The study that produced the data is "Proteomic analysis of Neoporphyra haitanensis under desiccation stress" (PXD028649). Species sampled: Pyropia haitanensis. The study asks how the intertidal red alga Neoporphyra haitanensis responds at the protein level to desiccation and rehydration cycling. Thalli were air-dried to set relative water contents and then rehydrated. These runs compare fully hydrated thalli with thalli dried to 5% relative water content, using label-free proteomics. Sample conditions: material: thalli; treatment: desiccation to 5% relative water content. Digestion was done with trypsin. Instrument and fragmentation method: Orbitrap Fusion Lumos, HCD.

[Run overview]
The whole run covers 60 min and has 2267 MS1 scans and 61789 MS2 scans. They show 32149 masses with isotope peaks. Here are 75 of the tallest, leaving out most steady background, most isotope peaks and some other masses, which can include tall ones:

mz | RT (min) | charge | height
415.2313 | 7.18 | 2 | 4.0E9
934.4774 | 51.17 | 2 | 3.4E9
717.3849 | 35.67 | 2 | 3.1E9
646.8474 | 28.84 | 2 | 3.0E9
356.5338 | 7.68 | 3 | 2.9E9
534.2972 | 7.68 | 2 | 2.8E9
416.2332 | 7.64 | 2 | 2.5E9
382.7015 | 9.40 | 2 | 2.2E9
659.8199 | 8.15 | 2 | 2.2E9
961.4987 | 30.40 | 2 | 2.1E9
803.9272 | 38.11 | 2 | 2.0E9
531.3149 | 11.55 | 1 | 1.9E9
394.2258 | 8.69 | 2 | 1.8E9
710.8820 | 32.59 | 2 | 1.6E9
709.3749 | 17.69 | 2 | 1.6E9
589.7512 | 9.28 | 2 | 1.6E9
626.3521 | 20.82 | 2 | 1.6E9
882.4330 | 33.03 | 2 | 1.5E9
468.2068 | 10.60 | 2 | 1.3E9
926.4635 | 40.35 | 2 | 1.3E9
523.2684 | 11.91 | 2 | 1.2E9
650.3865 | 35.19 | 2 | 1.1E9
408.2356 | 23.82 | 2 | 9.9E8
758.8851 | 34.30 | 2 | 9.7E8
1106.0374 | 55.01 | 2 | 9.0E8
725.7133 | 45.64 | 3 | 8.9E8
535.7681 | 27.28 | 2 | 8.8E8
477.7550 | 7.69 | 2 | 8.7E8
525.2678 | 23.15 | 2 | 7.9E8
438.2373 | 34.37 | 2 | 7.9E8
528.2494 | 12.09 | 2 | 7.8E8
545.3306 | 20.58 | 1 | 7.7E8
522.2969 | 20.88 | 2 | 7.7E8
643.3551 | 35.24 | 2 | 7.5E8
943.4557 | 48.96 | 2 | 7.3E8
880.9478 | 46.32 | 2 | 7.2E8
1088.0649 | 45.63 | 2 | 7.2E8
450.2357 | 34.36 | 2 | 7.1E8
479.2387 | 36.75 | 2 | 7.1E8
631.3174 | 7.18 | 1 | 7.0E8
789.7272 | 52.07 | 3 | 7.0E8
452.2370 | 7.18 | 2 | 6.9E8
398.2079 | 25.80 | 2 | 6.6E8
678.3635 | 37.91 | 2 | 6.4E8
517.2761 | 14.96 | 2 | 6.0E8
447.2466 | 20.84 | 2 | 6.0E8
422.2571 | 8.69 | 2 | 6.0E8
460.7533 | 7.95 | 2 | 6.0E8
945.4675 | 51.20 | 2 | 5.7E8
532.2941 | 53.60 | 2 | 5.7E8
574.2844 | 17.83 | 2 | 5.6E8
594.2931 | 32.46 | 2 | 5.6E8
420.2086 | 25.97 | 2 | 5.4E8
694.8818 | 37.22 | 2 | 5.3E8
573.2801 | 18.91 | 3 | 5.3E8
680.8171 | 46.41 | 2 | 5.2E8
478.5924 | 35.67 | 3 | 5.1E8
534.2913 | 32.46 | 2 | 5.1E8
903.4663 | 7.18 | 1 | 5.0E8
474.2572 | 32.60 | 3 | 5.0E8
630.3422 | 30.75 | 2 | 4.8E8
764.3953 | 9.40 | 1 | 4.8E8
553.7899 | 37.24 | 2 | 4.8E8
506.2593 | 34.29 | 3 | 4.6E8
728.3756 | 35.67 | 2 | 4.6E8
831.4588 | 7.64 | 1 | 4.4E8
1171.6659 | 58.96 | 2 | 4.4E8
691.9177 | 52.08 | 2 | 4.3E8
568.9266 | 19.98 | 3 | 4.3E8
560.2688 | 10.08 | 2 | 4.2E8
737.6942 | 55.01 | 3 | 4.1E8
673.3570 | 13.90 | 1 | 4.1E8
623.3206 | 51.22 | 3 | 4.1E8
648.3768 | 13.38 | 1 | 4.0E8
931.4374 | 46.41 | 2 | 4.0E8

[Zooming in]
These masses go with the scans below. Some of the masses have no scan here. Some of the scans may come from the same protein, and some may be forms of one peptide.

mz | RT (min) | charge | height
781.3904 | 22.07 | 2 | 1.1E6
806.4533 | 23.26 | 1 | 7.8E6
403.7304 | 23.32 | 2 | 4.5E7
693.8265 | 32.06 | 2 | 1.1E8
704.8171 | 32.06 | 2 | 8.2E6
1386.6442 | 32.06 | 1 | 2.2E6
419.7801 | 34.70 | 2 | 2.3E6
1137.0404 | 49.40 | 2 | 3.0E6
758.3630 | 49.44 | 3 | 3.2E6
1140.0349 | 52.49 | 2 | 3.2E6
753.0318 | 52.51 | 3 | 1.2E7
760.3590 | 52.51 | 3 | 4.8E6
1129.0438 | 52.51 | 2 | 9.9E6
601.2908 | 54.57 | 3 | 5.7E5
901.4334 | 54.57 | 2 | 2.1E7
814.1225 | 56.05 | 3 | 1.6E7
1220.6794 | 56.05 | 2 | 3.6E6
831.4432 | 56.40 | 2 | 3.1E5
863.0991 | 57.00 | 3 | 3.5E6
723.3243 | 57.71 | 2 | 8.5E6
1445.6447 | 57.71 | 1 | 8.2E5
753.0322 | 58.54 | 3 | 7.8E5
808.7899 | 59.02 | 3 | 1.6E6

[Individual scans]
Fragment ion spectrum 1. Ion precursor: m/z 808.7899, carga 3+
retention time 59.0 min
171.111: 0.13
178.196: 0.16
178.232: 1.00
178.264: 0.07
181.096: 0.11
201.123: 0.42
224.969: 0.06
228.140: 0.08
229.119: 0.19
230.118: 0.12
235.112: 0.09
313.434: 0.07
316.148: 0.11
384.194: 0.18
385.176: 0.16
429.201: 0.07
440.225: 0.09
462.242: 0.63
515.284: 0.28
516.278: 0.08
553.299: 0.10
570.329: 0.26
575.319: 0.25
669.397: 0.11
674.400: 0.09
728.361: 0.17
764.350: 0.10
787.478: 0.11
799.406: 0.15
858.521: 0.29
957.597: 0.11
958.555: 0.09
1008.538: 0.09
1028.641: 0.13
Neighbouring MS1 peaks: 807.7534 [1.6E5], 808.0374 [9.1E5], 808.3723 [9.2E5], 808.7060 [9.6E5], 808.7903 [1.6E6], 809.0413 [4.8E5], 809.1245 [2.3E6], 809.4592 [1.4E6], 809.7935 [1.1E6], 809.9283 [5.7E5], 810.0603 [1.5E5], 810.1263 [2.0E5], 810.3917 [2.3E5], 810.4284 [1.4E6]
Interpreted peaks: 462.242 = y4, 575.319 = y5 +I, 674.400 = y6 +V, 787.478 = y7 +L, 858.521 = y8 +A, 957.597 = y9 +V, 1028.641 = y10 +A, 230.118 = b3 +SAA, 570.329 = b6 +LNI, 669.397 = b7 +V, 440.225 = b5-NH3, 553.299 = b6-NH3
Assignment: SAALNIVPTTTGAAQAVALVIPSMK (fairly confident, 90%)
Source protein: Uncharacterized protein (I4F81_009581, A0ACC3CAQ7, Pyropia yezoensis)

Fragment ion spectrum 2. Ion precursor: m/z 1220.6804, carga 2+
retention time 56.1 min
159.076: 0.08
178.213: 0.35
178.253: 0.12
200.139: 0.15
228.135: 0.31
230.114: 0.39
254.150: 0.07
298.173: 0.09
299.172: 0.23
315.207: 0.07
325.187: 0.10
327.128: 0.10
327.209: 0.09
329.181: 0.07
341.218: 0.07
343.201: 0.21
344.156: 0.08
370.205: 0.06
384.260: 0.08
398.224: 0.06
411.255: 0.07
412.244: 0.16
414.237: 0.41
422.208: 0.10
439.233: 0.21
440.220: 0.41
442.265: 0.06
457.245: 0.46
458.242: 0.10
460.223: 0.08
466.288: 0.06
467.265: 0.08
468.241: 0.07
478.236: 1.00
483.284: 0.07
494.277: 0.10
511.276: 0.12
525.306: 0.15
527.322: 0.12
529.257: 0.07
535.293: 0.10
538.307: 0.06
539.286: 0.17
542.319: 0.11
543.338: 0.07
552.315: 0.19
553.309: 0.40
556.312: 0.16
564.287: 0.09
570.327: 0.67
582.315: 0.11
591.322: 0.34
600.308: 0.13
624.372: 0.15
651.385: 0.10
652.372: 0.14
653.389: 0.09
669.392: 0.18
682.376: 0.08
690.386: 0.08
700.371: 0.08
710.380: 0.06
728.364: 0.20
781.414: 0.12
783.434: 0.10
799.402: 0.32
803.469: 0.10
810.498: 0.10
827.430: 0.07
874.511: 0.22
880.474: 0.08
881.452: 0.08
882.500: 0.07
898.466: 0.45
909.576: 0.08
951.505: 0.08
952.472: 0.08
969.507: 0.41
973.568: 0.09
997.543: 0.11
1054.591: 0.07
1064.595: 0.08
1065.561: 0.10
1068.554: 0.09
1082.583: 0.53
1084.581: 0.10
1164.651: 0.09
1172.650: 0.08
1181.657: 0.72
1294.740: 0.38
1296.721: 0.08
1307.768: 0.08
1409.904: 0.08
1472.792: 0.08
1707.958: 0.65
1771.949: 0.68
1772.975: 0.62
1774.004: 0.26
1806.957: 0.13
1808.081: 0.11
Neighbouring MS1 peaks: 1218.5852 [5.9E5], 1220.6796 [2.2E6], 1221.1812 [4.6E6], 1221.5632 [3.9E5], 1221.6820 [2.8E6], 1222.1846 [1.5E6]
Relative to scan 1, the neutral mass is about 16.00 Da heavier. Recurring here: that scan's b3, b6 and b7. Moved by the same mass: scan 1's y4 to 478.236, y5 to 591.322, y6 to 690.386, y7 to 803.469, y8 to 874.511.
Interpreted peaks: 478.236 = y4, 591.322 = y5 +I, 690.386 = y6 +V, 803.469 = y7 +L, 874.511 = y8 +A, 973.568 = y9 +V, 1172.650 = y11 +QA, 1472.792 = y15, 1771.949 = y18 +PTT, 159.076 = b2 +SA, 230.114 = b3 +A, 343.201 = b4 +L, 457.245 = b5 +N, 570.327 = b6 +I, 669.392 = b7 +V, 414.237 = y4-CH4SO, 460.223 = y4-H2O, 527.322 = y5-CH4SO, 909.576 = y9-CH4SO, 1296.721 = y13-H2O, 1307.768 = y14-CH4SO, 1707.958 = y18-CH4SO, 325.187 = b4-H2O, 439.233 = b5-H2O, 440.220 = b5-NH3, 552.315 = b6-H2O, 651.385 = b7-H2O, 652.372 = b7-NH3, 951.505 = b10-NH3, 299.172 = internal ALN, 341.218 = internal LNI
Assignment: SAALNIVPTTTGAAQAVALVIPSM(ox)K (confident, 99%)
Source protein: Uncharacterized protein (I4F81_009581, A0ACC3CAQ7, Pyropia yezoensis)

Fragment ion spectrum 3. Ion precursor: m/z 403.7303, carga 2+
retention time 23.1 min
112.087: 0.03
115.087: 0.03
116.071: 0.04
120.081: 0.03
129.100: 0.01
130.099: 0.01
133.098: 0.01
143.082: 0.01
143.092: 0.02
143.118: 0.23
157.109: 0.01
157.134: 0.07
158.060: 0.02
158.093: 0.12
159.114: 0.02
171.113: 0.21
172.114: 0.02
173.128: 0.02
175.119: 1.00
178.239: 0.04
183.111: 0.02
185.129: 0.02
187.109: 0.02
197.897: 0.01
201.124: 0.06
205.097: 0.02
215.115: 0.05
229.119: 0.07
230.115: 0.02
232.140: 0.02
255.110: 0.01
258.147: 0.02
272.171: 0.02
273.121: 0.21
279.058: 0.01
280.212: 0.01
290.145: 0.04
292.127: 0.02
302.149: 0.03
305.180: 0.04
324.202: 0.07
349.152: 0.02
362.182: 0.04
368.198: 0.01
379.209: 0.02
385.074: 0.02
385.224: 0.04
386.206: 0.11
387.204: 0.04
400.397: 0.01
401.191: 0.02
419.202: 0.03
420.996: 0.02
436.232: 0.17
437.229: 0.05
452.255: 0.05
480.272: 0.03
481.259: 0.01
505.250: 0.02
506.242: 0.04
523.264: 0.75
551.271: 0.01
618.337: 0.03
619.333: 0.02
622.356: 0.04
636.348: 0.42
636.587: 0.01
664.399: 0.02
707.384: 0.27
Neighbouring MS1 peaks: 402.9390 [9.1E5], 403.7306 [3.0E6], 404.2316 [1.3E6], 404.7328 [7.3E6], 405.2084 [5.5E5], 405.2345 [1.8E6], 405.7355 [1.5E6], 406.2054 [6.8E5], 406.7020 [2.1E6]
Interpreted peaks: 175.119 = y1 +R, 232.140 = y2 +G, 379.209 = y3 +F, 436.232 = y4 +G, 523.264 = y5 +S, 636.348 = y6 +I, 707.384 = y7 +A, 171.113 = b2 +VA, 157.109 = y1-H2O, 158.093 = y1-NH3, 215.115 = y2-NH3, 362.182 = y3-NH3, 419.202 = y4-NH3, 505.250 = y5-H2O, 506.242 = y5-NH3, 618.337 = y6-H2O, 143.118 = a2, 157.134 = internal AI-CO, 173.128 = internal IS-CO, 185.129 = internal AI, 201.124 = internal IS, 205.097 = internal GF, 258.147 = internal ISG, 349.152 = internal SGFG, 112.087 = imm. R-NH3, 120.081 = imm. F
Assignment: VAISGFGR (confident, 99%)
Source protein: Uncharacterized protein (I4F81_009581, A0ACC3CAQ7, Pyropia yezoensis)

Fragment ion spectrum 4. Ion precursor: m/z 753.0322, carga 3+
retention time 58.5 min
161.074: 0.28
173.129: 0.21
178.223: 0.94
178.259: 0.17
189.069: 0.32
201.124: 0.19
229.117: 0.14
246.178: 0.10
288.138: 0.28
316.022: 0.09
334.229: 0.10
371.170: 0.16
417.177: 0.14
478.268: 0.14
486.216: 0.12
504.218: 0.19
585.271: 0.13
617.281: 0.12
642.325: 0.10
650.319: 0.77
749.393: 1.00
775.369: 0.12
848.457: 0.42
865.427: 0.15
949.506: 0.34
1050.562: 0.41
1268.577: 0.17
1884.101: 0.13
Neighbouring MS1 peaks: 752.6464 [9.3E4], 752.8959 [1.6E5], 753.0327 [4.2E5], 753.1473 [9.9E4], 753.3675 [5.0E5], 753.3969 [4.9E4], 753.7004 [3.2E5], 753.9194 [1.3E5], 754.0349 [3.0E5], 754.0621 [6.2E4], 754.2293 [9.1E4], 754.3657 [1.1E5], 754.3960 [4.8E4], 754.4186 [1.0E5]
Interpreted peaks: 246.178 = y2 +VK, 478.268 = y4 +TM, 650.319 = y6 +GD, 749.393 = y7 +V, 848.457 = y8 +V, 949.506 = y9 +T, 1050.562 = y10 +T, 189.069 = b2 +GM, 288.138 = b3 +V, 417.177 = b4 +E, 504.218 = b5 +S, 775.369 = b8 +TAV, 161.074 = a2, 173.129 = internal TV-CO, 201.124 = internal TV, 229.117 = internal VE
Assignment: GMVESTAVDVSMTTVVGDTMVK (confident, 99%)
Source protein: Uncharacterized protein (I4F81_009581, A0ACC3CAQ7, Pyropia yezoensis)

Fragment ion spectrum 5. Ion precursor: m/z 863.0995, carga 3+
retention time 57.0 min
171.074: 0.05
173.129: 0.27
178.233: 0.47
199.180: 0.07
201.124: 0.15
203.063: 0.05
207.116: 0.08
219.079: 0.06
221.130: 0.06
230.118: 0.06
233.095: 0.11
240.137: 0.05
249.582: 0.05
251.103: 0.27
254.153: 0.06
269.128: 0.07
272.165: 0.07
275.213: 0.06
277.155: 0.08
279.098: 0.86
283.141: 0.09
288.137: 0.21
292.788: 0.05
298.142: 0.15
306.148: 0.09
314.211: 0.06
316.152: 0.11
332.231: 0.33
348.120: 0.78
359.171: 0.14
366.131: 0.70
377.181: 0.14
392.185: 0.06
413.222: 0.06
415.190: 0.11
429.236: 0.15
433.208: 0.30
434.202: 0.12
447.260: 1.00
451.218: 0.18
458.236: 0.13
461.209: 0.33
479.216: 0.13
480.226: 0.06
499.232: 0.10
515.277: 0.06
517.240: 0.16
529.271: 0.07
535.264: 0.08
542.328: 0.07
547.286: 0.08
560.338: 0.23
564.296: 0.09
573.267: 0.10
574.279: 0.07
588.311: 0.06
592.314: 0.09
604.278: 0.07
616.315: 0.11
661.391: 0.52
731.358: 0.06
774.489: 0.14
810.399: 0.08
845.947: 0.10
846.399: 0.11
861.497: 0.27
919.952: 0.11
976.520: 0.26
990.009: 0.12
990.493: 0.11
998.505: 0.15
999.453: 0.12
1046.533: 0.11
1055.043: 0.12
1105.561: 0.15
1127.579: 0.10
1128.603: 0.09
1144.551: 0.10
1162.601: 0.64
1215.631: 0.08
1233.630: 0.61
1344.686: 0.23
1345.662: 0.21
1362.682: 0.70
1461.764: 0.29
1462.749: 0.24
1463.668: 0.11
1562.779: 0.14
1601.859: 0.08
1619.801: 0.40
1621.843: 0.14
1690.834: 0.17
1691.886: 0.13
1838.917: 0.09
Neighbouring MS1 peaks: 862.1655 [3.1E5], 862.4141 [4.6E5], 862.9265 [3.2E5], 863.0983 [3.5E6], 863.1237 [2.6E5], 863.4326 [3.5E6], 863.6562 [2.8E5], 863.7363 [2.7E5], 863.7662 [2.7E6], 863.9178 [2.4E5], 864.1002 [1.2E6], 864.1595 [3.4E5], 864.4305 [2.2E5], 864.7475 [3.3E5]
Interpreted peaks: 332.231 = y3 +GKK, 447.260 = y4 +N(deam), 560.338 = y5 +I, 661.391 = y6 +T, 861.497 = y8 +SI, 976.520 = y9 +D, 1105.561 = y10 +E, 1162.601 = y11 +G, 1233.630 = y12 +A, 1362.682 = y13 +E, 1461.764 = y14 +V, 1562.779 = y15 +T, 1619.801 = y16 +G, 810.399 = y16++, 1690.834 = y17 +A, 998.505 = y20++ +GTF, 1055.043 = y21++ +L, 279.098 = b2 +YD, 366.131 = b3 +S, 479.216 = b4 +I, 272.165 = y5-NH3++, 1215.631 = y12-H2O, 1344.686 = y13-H2O, 1345.662 = y13-NH3, 1046.533 = y21-NH3++, 348.120 = b3-H2O, 461.209 = b4-H2O, 574.279 = b5-H2O, 251.103 = a2, 451.218 = a4, 173.129 = internal SI-CO, 201.124 = internal SI, 288.137 = internal GTF-H2O, 298.142 = internal DSI-H2O, 306.148 = internal GTF, 314.211 = internal SIL, 316.152 = internal DSI, 377.181 = internal GTFA, 429.236 = internal DSIL
Assignment: YDSILGTFAGTVEAGEDSITIN(deam)GKK (confident, 99%)
Source protein: Uncharacterized protein (I4F81_009581, A0ACC3CAQ7, Pyropia yezoensis)

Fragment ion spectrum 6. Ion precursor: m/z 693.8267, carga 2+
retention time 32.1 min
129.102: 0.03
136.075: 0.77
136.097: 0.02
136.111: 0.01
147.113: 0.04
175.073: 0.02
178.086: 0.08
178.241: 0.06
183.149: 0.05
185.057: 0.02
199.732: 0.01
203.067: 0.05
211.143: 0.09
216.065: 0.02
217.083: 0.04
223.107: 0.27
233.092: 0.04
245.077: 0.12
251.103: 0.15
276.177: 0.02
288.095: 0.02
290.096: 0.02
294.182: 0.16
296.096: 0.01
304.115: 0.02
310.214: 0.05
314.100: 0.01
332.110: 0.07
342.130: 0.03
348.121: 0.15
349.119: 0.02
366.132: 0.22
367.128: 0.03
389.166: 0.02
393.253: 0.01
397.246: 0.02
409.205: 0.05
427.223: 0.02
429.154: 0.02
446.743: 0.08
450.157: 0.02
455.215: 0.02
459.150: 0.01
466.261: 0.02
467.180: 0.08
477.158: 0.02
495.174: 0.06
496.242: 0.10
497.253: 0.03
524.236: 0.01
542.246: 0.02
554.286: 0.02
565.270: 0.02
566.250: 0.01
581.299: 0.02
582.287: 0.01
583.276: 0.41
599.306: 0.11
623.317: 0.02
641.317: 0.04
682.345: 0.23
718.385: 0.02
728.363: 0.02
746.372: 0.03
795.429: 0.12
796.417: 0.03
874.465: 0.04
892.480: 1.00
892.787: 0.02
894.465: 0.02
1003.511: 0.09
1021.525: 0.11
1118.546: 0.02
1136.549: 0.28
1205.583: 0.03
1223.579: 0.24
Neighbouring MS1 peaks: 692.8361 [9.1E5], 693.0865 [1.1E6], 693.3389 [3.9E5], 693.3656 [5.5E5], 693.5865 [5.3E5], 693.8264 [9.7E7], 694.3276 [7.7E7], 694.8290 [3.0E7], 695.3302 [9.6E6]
Interpreted peaks: 147.113 = y1 +K, 294.182 = y2 +F, 409.205 = y3 +D, 496.242 = y4 +S, 583.276 = y5 +S, 682.345 = y6 +V, 795.429 = y7 +L, 892.480 = y8 +P, 446.743 = y8++, 1021.525 = y9 +E, 1136.549 = y10 +D, 1223.579 = y11 +S, 251.103 = b2 +YS, 366.132 = b3 +D, 495.174 = b4 +E, 129.102 = y1-H2O, 565.270 = y5-H2O, 566.250 = y5-NH3, 874.465 = y8-H2O, 1003.511 = y9-H2O, 1118.546 = y10-H2O, 1205.583 = y11-H2O, 233.092 = b2-H2O, 348.121 = b3-H2O, 477.158 = b4-H2O, 223.107 = a2, 467.180 = a4, 175.073 = internal SS, 183.149 = internal PL-CO, 185.057 = internal SD-H2O, 203.067 = internal SD, 211.143 = internal PL, 217.083 = internal DE-CO, 245.077 = internal DE, 310.214 = internal PLV, 314.100 = internal SDE-H2O, 332.110 = internal SDE, 342.130 = internal DEP, 389.166 = internal VSSD, 397.246 = internal PLVS, 455.215 = internal DEPL, 599.306 = internal PLVSSD, 136.075 = imm. Y
Assignment: YSDEPLVSSDFK (confident, 99%)
Source protein: Uncharacterized protein (I4F81_009581, A0ACC3CAQ7, Pyropia yezoensis)

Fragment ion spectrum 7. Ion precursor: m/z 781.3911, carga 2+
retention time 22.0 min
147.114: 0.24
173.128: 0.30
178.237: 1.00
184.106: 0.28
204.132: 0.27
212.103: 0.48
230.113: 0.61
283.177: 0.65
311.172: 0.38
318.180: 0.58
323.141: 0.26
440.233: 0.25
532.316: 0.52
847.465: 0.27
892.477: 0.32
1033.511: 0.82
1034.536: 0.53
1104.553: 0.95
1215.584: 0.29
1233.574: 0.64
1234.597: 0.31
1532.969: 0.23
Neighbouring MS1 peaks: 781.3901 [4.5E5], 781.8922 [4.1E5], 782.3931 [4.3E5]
Interpreted peaks: 147.114 = y1 +K, 204.132 = y2 +G, 318.180 = y3 +N, 532.316 = y5 +TI, 847.465 = y8 +DSI, 1033.511 = y10 +GE, 1104.553 = y11 +A, 1233.574 = y12 +E, 230.113 = b3 +AGT, 1215.584 = y12-H2O, 212.103 = b3-H2O, 311.172 = b4-H2O
Assignment: AGTVEAGEDSITINGK (confident, 99%)
Source protein: Uncharacterized protein (I4F81_009581, A0ACC3CAQ7, Pyropia yezoensis)

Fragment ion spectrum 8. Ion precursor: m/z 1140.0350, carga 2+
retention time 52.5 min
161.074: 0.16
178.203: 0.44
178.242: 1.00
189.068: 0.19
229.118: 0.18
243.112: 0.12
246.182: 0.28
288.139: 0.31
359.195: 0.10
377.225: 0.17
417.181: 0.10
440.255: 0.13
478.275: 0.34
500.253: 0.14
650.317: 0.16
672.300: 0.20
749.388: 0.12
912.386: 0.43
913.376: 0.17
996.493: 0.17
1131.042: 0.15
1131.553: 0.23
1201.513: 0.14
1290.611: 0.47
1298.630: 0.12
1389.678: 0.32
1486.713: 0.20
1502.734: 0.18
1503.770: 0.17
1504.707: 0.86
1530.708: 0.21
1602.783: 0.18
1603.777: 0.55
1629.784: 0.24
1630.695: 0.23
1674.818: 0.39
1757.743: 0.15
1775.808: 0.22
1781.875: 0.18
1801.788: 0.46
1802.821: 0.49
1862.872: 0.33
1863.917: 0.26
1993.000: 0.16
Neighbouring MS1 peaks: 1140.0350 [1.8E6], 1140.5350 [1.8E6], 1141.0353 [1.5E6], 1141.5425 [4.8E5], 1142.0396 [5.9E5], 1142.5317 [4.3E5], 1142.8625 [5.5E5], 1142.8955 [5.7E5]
Compared with scan 4, this peptide measures about 21.98 Da heavier. Recurring here: scan 4's b2, b3, b4, y2, y4, y6 and y7.
Interpreted peaks: 246.182 = y2 +VK, 377.225 = y3 +M, 478.275 = y4 +T, 650.317 = y6 +GD, 749.388 = y7 +V, 1504.707 = y14, 1603.777 = y15 +V, 1674.818 = y16 +A, 1862.872 = y18 +ST, 189.068 = b2 +GM, 288.139 = b3 +V, 417.181 = b4 +E, 912.386 = b9, 1530.708 = b15, 1801.788 = b18 +VGD, 1486.713 = y14-H2O, 161.074 = a2, 1131.042 = p-H2O++, 229.118 = internal VE, 359.195 = internal STAV, 1131.553 = p-H2O++ M+1
Assignment: GMVESTAVDVSMTTVVGDTMVK, carrying a sodium ion in place of a proton (+21.982 Da) at an undetermined site (fairly confident, 90%)
Source protein: Uncharacterized protein (I4F81_009581, A0ACC3CAQ7, Pyropia yezoensis)

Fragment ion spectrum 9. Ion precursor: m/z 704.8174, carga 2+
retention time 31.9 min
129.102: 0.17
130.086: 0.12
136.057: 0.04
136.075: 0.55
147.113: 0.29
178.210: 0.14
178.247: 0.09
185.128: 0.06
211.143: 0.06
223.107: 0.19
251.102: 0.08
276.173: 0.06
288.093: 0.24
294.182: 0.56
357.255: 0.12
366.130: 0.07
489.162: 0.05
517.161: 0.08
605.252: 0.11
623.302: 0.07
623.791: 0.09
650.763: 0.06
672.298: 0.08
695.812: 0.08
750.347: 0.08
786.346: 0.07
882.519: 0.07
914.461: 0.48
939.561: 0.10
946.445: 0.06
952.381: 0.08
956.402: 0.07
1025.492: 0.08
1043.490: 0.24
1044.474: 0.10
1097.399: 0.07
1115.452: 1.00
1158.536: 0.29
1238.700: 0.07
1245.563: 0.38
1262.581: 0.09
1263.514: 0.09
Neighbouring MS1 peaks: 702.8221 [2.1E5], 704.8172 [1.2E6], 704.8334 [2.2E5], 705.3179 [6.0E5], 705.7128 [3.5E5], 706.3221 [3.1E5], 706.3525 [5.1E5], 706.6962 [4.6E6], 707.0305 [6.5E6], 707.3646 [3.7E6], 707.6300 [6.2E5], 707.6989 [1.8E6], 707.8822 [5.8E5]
Compared with scan 6, this peptide measures about 21.98 Da heavier. Recurring here: that scan's b2, b3, y1 and y2. Moved by the same mass: scan 6's y5 to 605.252, y8 to 914.461, y10 to 1158.536, y11 to 1245.563.
Interpreted peaks: 147.113 = y1 +K, 294.182 = y2 +F, 605.252 = y5 +SSD(na), 914.461 = y8 +PLV, 1158.536 = y10 +DE, 1245.563 = y11 +S, 251.102 = b2 +YS, 366.130 = b3 +D, 1115.452 = b10, 129.102 = y1-H2O, 130.086 = y1-NH3, 276.173 = y2-H2O, 1025.492 = y9-H2O, 223.107 = a2, 695.812 = p-H2O++, 211.143 = internal PL, 136.075 = imm. Y
Assignment: YSDEPLVSSDFK, carrying a sodium ion in place of a proton (+21.982 Da) at an undetermined site (fairly confident, 90%)
Source protein: Uncharacterized protein (I4F81_009581, A0ACC3CAQ7, Pyropia yezoensis)

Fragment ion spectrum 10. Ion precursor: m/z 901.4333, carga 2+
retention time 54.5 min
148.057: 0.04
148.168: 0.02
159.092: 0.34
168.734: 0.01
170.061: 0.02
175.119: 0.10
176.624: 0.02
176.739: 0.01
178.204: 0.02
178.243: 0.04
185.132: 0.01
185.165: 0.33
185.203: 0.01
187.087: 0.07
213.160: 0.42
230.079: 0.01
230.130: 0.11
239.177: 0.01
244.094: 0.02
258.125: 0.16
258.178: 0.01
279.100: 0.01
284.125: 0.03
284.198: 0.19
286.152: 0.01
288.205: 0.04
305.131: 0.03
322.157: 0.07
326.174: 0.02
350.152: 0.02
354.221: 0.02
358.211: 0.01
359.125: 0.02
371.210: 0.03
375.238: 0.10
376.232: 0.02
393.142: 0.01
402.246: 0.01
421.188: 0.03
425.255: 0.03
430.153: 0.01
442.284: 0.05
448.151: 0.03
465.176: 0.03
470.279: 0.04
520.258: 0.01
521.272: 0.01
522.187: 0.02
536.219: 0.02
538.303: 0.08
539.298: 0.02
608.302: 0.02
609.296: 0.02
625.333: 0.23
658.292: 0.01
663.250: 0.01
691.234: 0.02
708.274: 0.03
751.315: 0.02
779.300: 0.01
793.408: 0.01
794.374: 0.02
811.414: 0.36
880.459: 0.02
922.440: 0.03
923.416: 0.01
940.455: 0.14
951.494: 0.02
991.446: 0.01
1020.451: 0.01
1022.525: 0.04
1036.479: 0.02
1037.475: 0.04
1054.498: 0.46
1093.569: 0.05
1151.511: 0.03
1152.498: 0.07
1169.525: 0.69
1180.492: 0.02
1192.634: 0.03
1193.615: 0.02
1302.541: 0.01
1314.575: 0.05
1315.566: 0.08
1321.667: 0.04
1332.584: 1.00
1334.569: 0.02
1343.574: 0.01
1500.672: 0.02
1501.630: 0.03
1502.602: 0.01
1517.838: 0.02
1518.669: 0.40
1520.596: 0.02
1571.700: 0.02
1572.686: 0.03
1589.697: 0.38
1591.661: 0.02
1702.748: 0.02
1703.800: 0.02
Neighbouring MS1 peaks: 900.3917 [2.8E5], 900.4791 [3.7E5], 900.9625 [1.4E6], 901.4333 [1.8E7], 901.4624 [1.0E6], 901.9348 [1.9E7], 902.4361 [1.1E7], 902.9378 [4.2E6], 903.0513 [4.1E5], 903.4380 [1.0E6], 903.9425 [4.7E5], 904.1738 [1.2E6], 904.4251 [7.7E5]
Interpreted peaks: 175.119 = y1 +R, 288.205 = y2 +L, 375.238 = y3 +S, 538.303 = y4 +Y, 625.333 = y5 +S, 811.414 = y6 +W, 940.455 = y7 +E, 1054.498 = y8 +N, 1169.525 = y9 +D, 1332.584 = y10 +Y, 1518.669 = y11 +W, 1589.697 = y12 +A, 213.160 = b2 +VL, 284.198 = b3 +A, 470.279 = b4 +W, 991.446 = b8, 358.211 = y3-NH3, 521.272 = y4-NH3, 608.302 = y5-NH3, 793.408 = y6-H2O, 794.374 = y6-NH3, 922.440 = y7-H2O, 923.416 = y7-NH3, 1036.479 = y8-H2O, 1037.475 = y8-NH3, 1151.511 = y9-H2O, 1152.498 = y9-NH3, 1314.575 = y10-H2O, 1315.566 = y10-NH3, 658.292 = y10-NH3++, 1500.672 = y11-H2O, 1501.630 = y11-NH3, 751.315 = y11-NH3++, 1571.700 = y12-H2O, 1572.686 = y12-NH3, 185.165 = a2, 442.284 = a4, 230.079 = internal DN, 230.130 = internal AW-CO, 244.094 = internal NE, 258.125 = internal AW, 279.100 = internal YD, 322.157 = internal WY-CO, 350.152 = internal WY, 371.210 = internal LAW, 393.142 = internal YDN, 421.188 = internal AWY, 465.176 = internal WYD, 522.187 = internal YDNE, 536.219 = internal AWYD, 159.092 = imm. W
Assignment: VLAWYDNEWSYSLR (confident, 99%)
Source protein: Uncharacterized protein (I4F81_009581, A0ACC3CAQ7, Pyropia yezoensis)

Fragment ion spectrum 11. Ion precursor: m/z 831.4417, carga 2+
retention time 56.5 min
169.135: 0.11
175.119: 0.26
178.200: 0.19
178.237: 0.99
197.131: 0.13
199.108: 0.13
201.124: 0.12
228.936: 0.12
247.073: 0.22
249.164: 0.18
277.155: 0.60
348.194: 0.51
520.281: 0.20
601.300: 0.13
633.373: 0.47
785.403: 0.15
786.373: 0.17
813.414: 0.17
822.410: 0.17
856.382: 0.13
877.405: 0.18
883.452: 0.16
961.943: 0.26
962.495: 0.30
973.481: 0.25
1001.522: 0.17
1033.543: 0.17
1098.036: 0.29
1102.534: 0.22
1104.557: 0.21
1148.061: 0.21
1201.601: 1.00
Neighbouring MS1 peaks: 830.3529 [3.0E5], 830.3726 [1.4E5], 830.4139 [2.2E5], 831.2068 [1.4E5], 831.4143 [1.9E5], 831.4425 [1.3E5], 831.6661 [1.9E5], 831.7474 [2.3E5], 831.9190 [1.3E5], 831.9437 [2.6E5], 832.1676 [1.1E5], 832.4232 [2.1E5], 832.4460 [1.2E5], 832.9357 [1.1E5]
Interpreted peaks: none
Assignment: none found

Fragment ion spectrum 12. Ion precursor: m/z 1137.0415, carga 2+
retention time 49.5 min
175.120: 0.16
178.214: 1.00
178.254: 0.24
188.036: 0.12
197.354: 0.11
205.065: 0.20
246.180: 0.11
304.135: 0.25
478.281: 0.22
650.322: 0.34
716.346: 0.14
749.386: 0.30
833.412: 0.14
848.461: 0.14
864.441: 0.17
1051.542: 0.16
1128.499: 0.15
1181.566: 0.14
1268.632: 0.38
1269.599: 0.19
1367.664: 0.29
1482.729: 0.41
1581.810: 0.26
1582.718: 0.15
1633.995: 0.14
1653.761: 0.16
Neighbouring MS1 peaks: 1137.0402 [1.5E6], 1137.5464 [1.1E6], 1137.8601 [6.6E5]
Against scan 4, this peptide measures about 15.99 Da heavier. Shared peaks include that scan's y2, y4, y6, y7 and y8. Moved by the same mass: scan 4's b2 to 205.065, b3 to 304.135.
Interpreted peaks: 246.180 = y2 +VK, 478.281 = y4 +TM, 650.322 = y6 +GD, 749.386 = y7 +V, 848.461 = y8 +V, 1268.632 = y12, 1482.729 = y14 +DV, 1581.810 = y15 +V, 205.065 = b2 +GM(ox), 304.135 = b3 +V
Assignment: GM(ox)VESTAVDVSMTTVVGDTMVK (fairly confident, 90%)
Source protein: Uncharacterized protein (I4F81_009581, A0ACC3CAQ7, Pyropia yezoensis)

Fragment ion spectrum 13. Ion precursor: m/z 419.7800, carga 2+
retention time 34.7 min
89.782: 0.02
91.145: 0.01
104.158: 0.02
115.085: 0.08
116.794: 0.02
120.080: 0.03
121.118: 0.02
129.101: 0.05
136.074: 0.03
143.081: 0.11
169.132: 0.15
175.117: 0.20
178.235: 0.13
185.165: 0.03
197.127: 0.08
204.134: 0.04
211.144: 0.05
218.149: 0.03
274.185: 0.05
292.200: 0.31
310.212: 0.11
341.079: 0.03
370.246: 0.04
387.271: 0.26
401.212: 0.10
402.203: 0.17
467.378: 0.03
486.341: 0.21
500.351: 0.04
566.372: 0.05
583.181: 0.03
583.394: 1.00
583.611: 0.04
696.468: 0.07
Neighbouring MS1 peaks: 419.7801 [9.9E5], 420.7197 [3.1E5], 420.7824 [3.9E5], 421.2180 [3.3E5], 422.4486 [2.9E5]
Interpreted peaks: 175.117 = y1 +R, 274.185 = y2 +V, 387.271 = y3 +L, 486.341 = y4 +V, 583.394 = y5 +P, 292.200 = y5++, 696.468 = y6 +L, 143.081 = b2 +AA, 370.246 = y3-NH3, 566.372 = y5-NH3, 115.085 = a2, 169.132 = internal PV-CO, 197.127 = internal PV, 211.144 = internal LP, 310.212 = internal LPV
Assignment: AALPVLVR (confident, 99%)
Source protein: Uncharacterized protein (I4F81_001572, A0ACC3BMY2, Pyropia yezoensis)

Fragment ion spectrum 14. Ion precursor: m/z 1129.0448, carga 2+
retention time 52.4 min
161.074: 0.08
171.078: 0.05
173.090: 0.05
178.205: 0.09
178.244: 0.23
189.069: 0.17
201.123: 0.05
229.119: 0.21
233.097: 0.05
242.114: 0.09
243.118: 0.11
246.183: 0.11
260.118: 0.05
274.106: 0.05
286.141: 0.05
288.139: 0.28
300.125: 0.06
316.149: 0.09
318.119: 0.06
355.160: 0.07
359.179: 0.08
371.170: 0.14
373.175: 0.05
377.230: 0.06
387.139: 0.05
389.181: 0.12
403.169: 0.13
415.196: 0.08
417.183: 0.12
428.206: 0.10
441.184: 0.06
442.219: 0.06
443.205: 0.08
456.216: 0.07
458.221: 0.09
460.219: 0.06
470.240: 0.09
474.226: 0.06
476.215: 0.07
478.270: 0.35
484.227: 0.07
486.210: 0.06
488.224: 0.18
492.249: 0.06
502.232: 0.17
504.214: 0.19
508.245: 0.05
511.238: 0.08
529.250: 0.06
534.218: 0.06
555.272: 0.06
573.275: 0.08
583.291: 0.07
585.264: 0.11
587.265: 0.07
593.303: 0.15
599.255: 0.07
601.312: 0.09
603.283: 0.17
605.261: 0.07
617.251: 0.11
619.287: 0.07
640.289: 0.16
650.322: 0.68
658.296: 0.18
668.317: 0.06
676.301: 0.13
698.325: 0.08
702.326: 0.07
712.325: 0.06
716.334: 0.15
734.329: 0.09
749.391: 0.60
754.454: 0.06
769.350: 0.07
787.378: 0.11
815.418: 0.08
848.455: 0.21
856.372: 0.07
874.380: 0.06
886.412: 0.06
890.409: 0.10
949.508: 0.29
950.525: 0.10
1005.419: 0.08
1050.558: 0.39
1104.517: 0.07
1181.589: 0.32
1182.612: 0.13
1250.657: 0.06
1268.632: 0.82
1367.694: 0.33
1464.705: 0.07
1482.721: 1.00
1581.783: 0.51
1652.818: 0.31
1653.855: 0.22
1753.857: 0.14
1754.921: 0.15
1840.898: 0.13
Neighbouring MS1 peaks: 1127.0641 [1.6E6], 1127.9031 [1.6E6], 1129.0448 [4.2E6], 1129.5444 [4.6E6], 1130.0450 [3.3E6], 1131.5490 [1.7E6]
Same neutral mass as scan 4, at another charge, but 6 min earlier. The peaks in common include scan 4's b5, y2, y4, y6, y7, y8, y9 and y10.
Interpreted peaks: 246.183 = y2 +VK, 478.270 = y4 +TM, 593.303 = y5 +D, 650.322 = y6 +G, 749.391 = y7 +V, 848.455 = y8 +V, 949.508 = y9 +T, 1050.558 = y10 +T, 1181.589 = y11 +M, 1268.632 = y12 +S, 1367.694 = y13 +V, 1482.721 = y14 +D, 1581.783 = y15 +V, 1652.818 = y16 +A, 1753.857 = y17 +T, 1840.898 = y18 +S, 189.069 = b2 +GM, 288.139 = b3 +V, 417.183 = b4 +E, 504.214 = b5 +S, 605.261 = b6 +T, 676.301 = b7 +A, 890.409 = b9 +VD, 1464.705 = y14-H2O, 486.210 = b5-H2O, 658.296 = b7-H2O, 161.074 = a2, 201.123 = internal TV, 229.119 = internal VE, 233.097 = internal MT, 274.106 = internal GDT, 286.141 = internal AVD, 316.149 = internal VES, 373.175 = internal VGDT
Assignment: GMVESTAVDVSMTTVVGDTMVK (confident, 99%)
Source protein: Uncharacterized protein (I4F81_009581, A0ACC3CAQ7, Pyropia yezoensis)

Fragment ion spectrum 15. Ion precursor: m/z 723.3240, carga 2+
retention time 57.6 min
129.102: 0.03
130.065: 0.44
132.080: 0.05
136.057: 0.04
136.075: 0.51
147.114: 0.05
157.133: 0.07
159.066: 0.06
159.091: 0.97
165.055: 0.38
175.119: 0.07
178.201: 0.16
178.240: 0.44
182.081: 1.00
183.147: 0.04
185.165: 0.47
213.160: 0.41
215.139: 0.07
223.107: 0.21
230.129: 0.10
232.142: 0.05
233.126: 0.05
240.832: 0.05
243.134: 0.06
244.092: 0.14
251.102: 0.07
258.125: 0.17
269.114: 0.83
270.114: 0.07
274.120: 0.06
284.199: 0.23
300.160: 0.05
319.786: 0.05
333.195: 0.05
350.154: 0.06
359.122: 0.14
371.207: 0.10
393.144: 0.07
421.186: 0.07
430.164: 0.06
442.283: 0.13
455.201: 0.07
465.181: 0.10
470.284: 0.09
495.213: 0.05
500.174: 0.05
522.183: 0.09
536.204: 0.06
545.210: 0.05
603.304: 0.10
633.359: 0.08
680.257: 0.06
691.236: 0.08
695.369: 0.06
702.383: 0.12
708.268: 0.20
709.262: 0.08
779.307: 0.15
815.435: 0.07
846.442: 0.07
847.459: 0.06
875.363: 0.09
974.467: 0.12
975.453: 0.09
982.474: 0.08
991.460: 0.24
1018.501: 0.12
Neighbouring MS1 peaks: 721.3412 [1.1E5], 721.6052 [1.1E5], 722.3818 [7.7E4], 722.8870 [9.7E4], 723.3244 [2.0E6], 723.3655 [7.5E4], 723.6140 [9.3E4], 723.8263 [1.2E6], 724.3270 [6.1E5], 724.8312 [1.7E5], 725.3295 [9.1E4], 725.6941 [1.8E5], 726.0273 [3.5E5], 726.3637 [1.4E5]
Relative to scan 10, the neutral mass is about 356.22 Da lighter. Recurring here: that scan's b2, b3, b4 and b8. Shifted by that mass: that scan's y4 to 182.081 (y1 here), y5 to 269.114 (y2 here), y6 to 455.201 (y3 here).
Interpreted peaks: 182.081 = y1 +Y, 269.114 = y2 +S, 455.201 = y3 +W, 213.160 = b2 +VL, 284.199 = b3 +A, 470.284 = b4 +W, 991.460 = b8, 251.102 = y2-H2O, 680.257 = y5-H2O, 185.165 = a2, 442.283 = a4, 230.129 = internal AW-CO, 258.125 = internal AW, 274.120 = internal WS, 350.154 = internal WY, 359.122 = internal DNE, 393.144 = internal YDN, 465.181 = internal WYD, 522.183 = internal YDNE, 136.075 = imm. Y, 159.091 = imm. W
Assignment: VLAWYDNEWSY (confident, 99%)
Source protein: Uncharacterized protein (I4F81_009581, A0ACC3CAQ7, Pyropia yezoensis)

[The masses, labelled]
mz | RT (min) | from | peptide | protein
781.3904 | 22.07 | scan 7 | AGTVEAGEDSITINGK | Uncharacterized protein (A0ACC3CAQ7)
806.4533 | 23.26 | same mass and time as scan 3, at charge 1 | VAISGFGR | Uncharacterized protein (A0ACC3CAQ7)
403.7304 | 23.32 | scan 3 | VAISGFGR | Uncharacterized protein (A0ACC3CAQ7)
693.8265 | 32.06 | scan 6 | YSDEPLVSSDFK | Uncharacterized protein (A0ACC3CAQ7)
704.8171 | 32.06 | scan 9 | YSDEPLVSSDFK and a sodium ion in place of a proton (+21.982 Da), position not fixed by the fragments | Uncharacterized protein (A0ACC3CAQ7)
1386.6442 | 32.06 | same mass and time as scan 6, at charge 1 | YSDEPLVSSDFK | Uncharacterized protein (A0ACC3CAQ7)
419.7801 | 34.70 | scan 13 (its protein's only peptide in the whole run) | AALPVLVR | Uncharacterized protein (A0ACC3BMY2) (rests on one peptide)
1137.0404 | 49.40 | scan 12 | GM(ox)VESTAVDVSMTTVVGDTMVK | Uncharacterized protein (A0ACC3CAQ7)
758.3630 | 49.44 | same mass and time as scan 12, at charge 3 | GM(ox)VESTAVDVSMTTVVGDTMVK | Uncharacterized protein (A0ACC3CAQ7)
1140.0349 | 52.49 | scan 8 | GMVESTAVDVSMTTVVGDTMVK with a sodium ion in place of a proton (+21.982 Da); the site is not settled | Uncharacterized protein (A0ACC3CAQ7)
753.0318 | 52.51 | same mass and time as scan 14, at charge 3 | GMVESTAVDVSMTTVVGDTMVK | Uncharacterized protein (A0ACC3CAQ7)
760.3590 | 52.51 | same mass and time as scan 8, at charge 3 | GMVESTAVDVSMTTVVGDTMVK with a sodium ion in place of a proton (+21.982 Da) (unlocalised) | Uncharacterized protein (A0ACC3CAQ7)
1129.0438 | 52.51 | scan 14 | GMVESTAVDVSMTTVVGDTMVK | Uncharacterized protein (A0ACC3CAQ7)
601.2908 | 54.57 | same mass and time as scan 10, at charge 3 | VLAWYDNEWSYSLR | Uncharacterized protein (A0ACC3CAQ7)
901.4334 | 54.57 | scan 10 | VLAWYDNEWSYSLR | Uncharacterized protein (A0ACC3CAQ7)
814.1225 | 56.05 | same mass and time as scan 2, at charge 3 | SAALNIVPTTTGAAQAVALVIPSM(ox)K | Uncharacterized protein (A0ACC3CAQ7)
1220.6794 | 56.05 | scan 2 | SAALNIVPTTTGAAQAVALVIPSM(ox)K | Uncharacterized protein (A0ACC3CAQ7)
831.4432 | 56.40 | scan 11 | unknown | -
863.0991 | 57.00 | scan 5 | YDSILGTFAGTVEAGEDSITIN(deam)GKK | Uncharacterized protein (A0ACC3CAQ7)
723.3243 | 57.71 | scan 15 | VLAWYDNEWSY | Uncharacterized protein (A0ACC3CAQ7)
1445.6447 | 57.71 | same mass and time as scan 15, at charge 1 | VLAWYDNEWSY | Uncharacterized protein (A0ACC3CAQ7)
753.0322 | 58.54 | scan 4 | GMVESTAVDVSMTTVVGDTMVK | Uncharacterized protein (A0ACC3CAQ7)
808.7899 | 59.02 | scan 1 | SAALNIVPTTTGAAQAVALVIPSMK | Uncharacterized protein (A0ACC3CAQ7)

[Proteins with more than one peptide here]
- Scans 1, 2, 3, 4, 5, 6, 7, 8, 9, 10, 12, 14 and 15: 8 peptides of Uncharacterized protein (I4F81_009581, A0ACC3CAQ7, Pyropia yezoensis). These scans cover residues 77-84, 121-145, 275-299 and 350-397 of its 410 residues.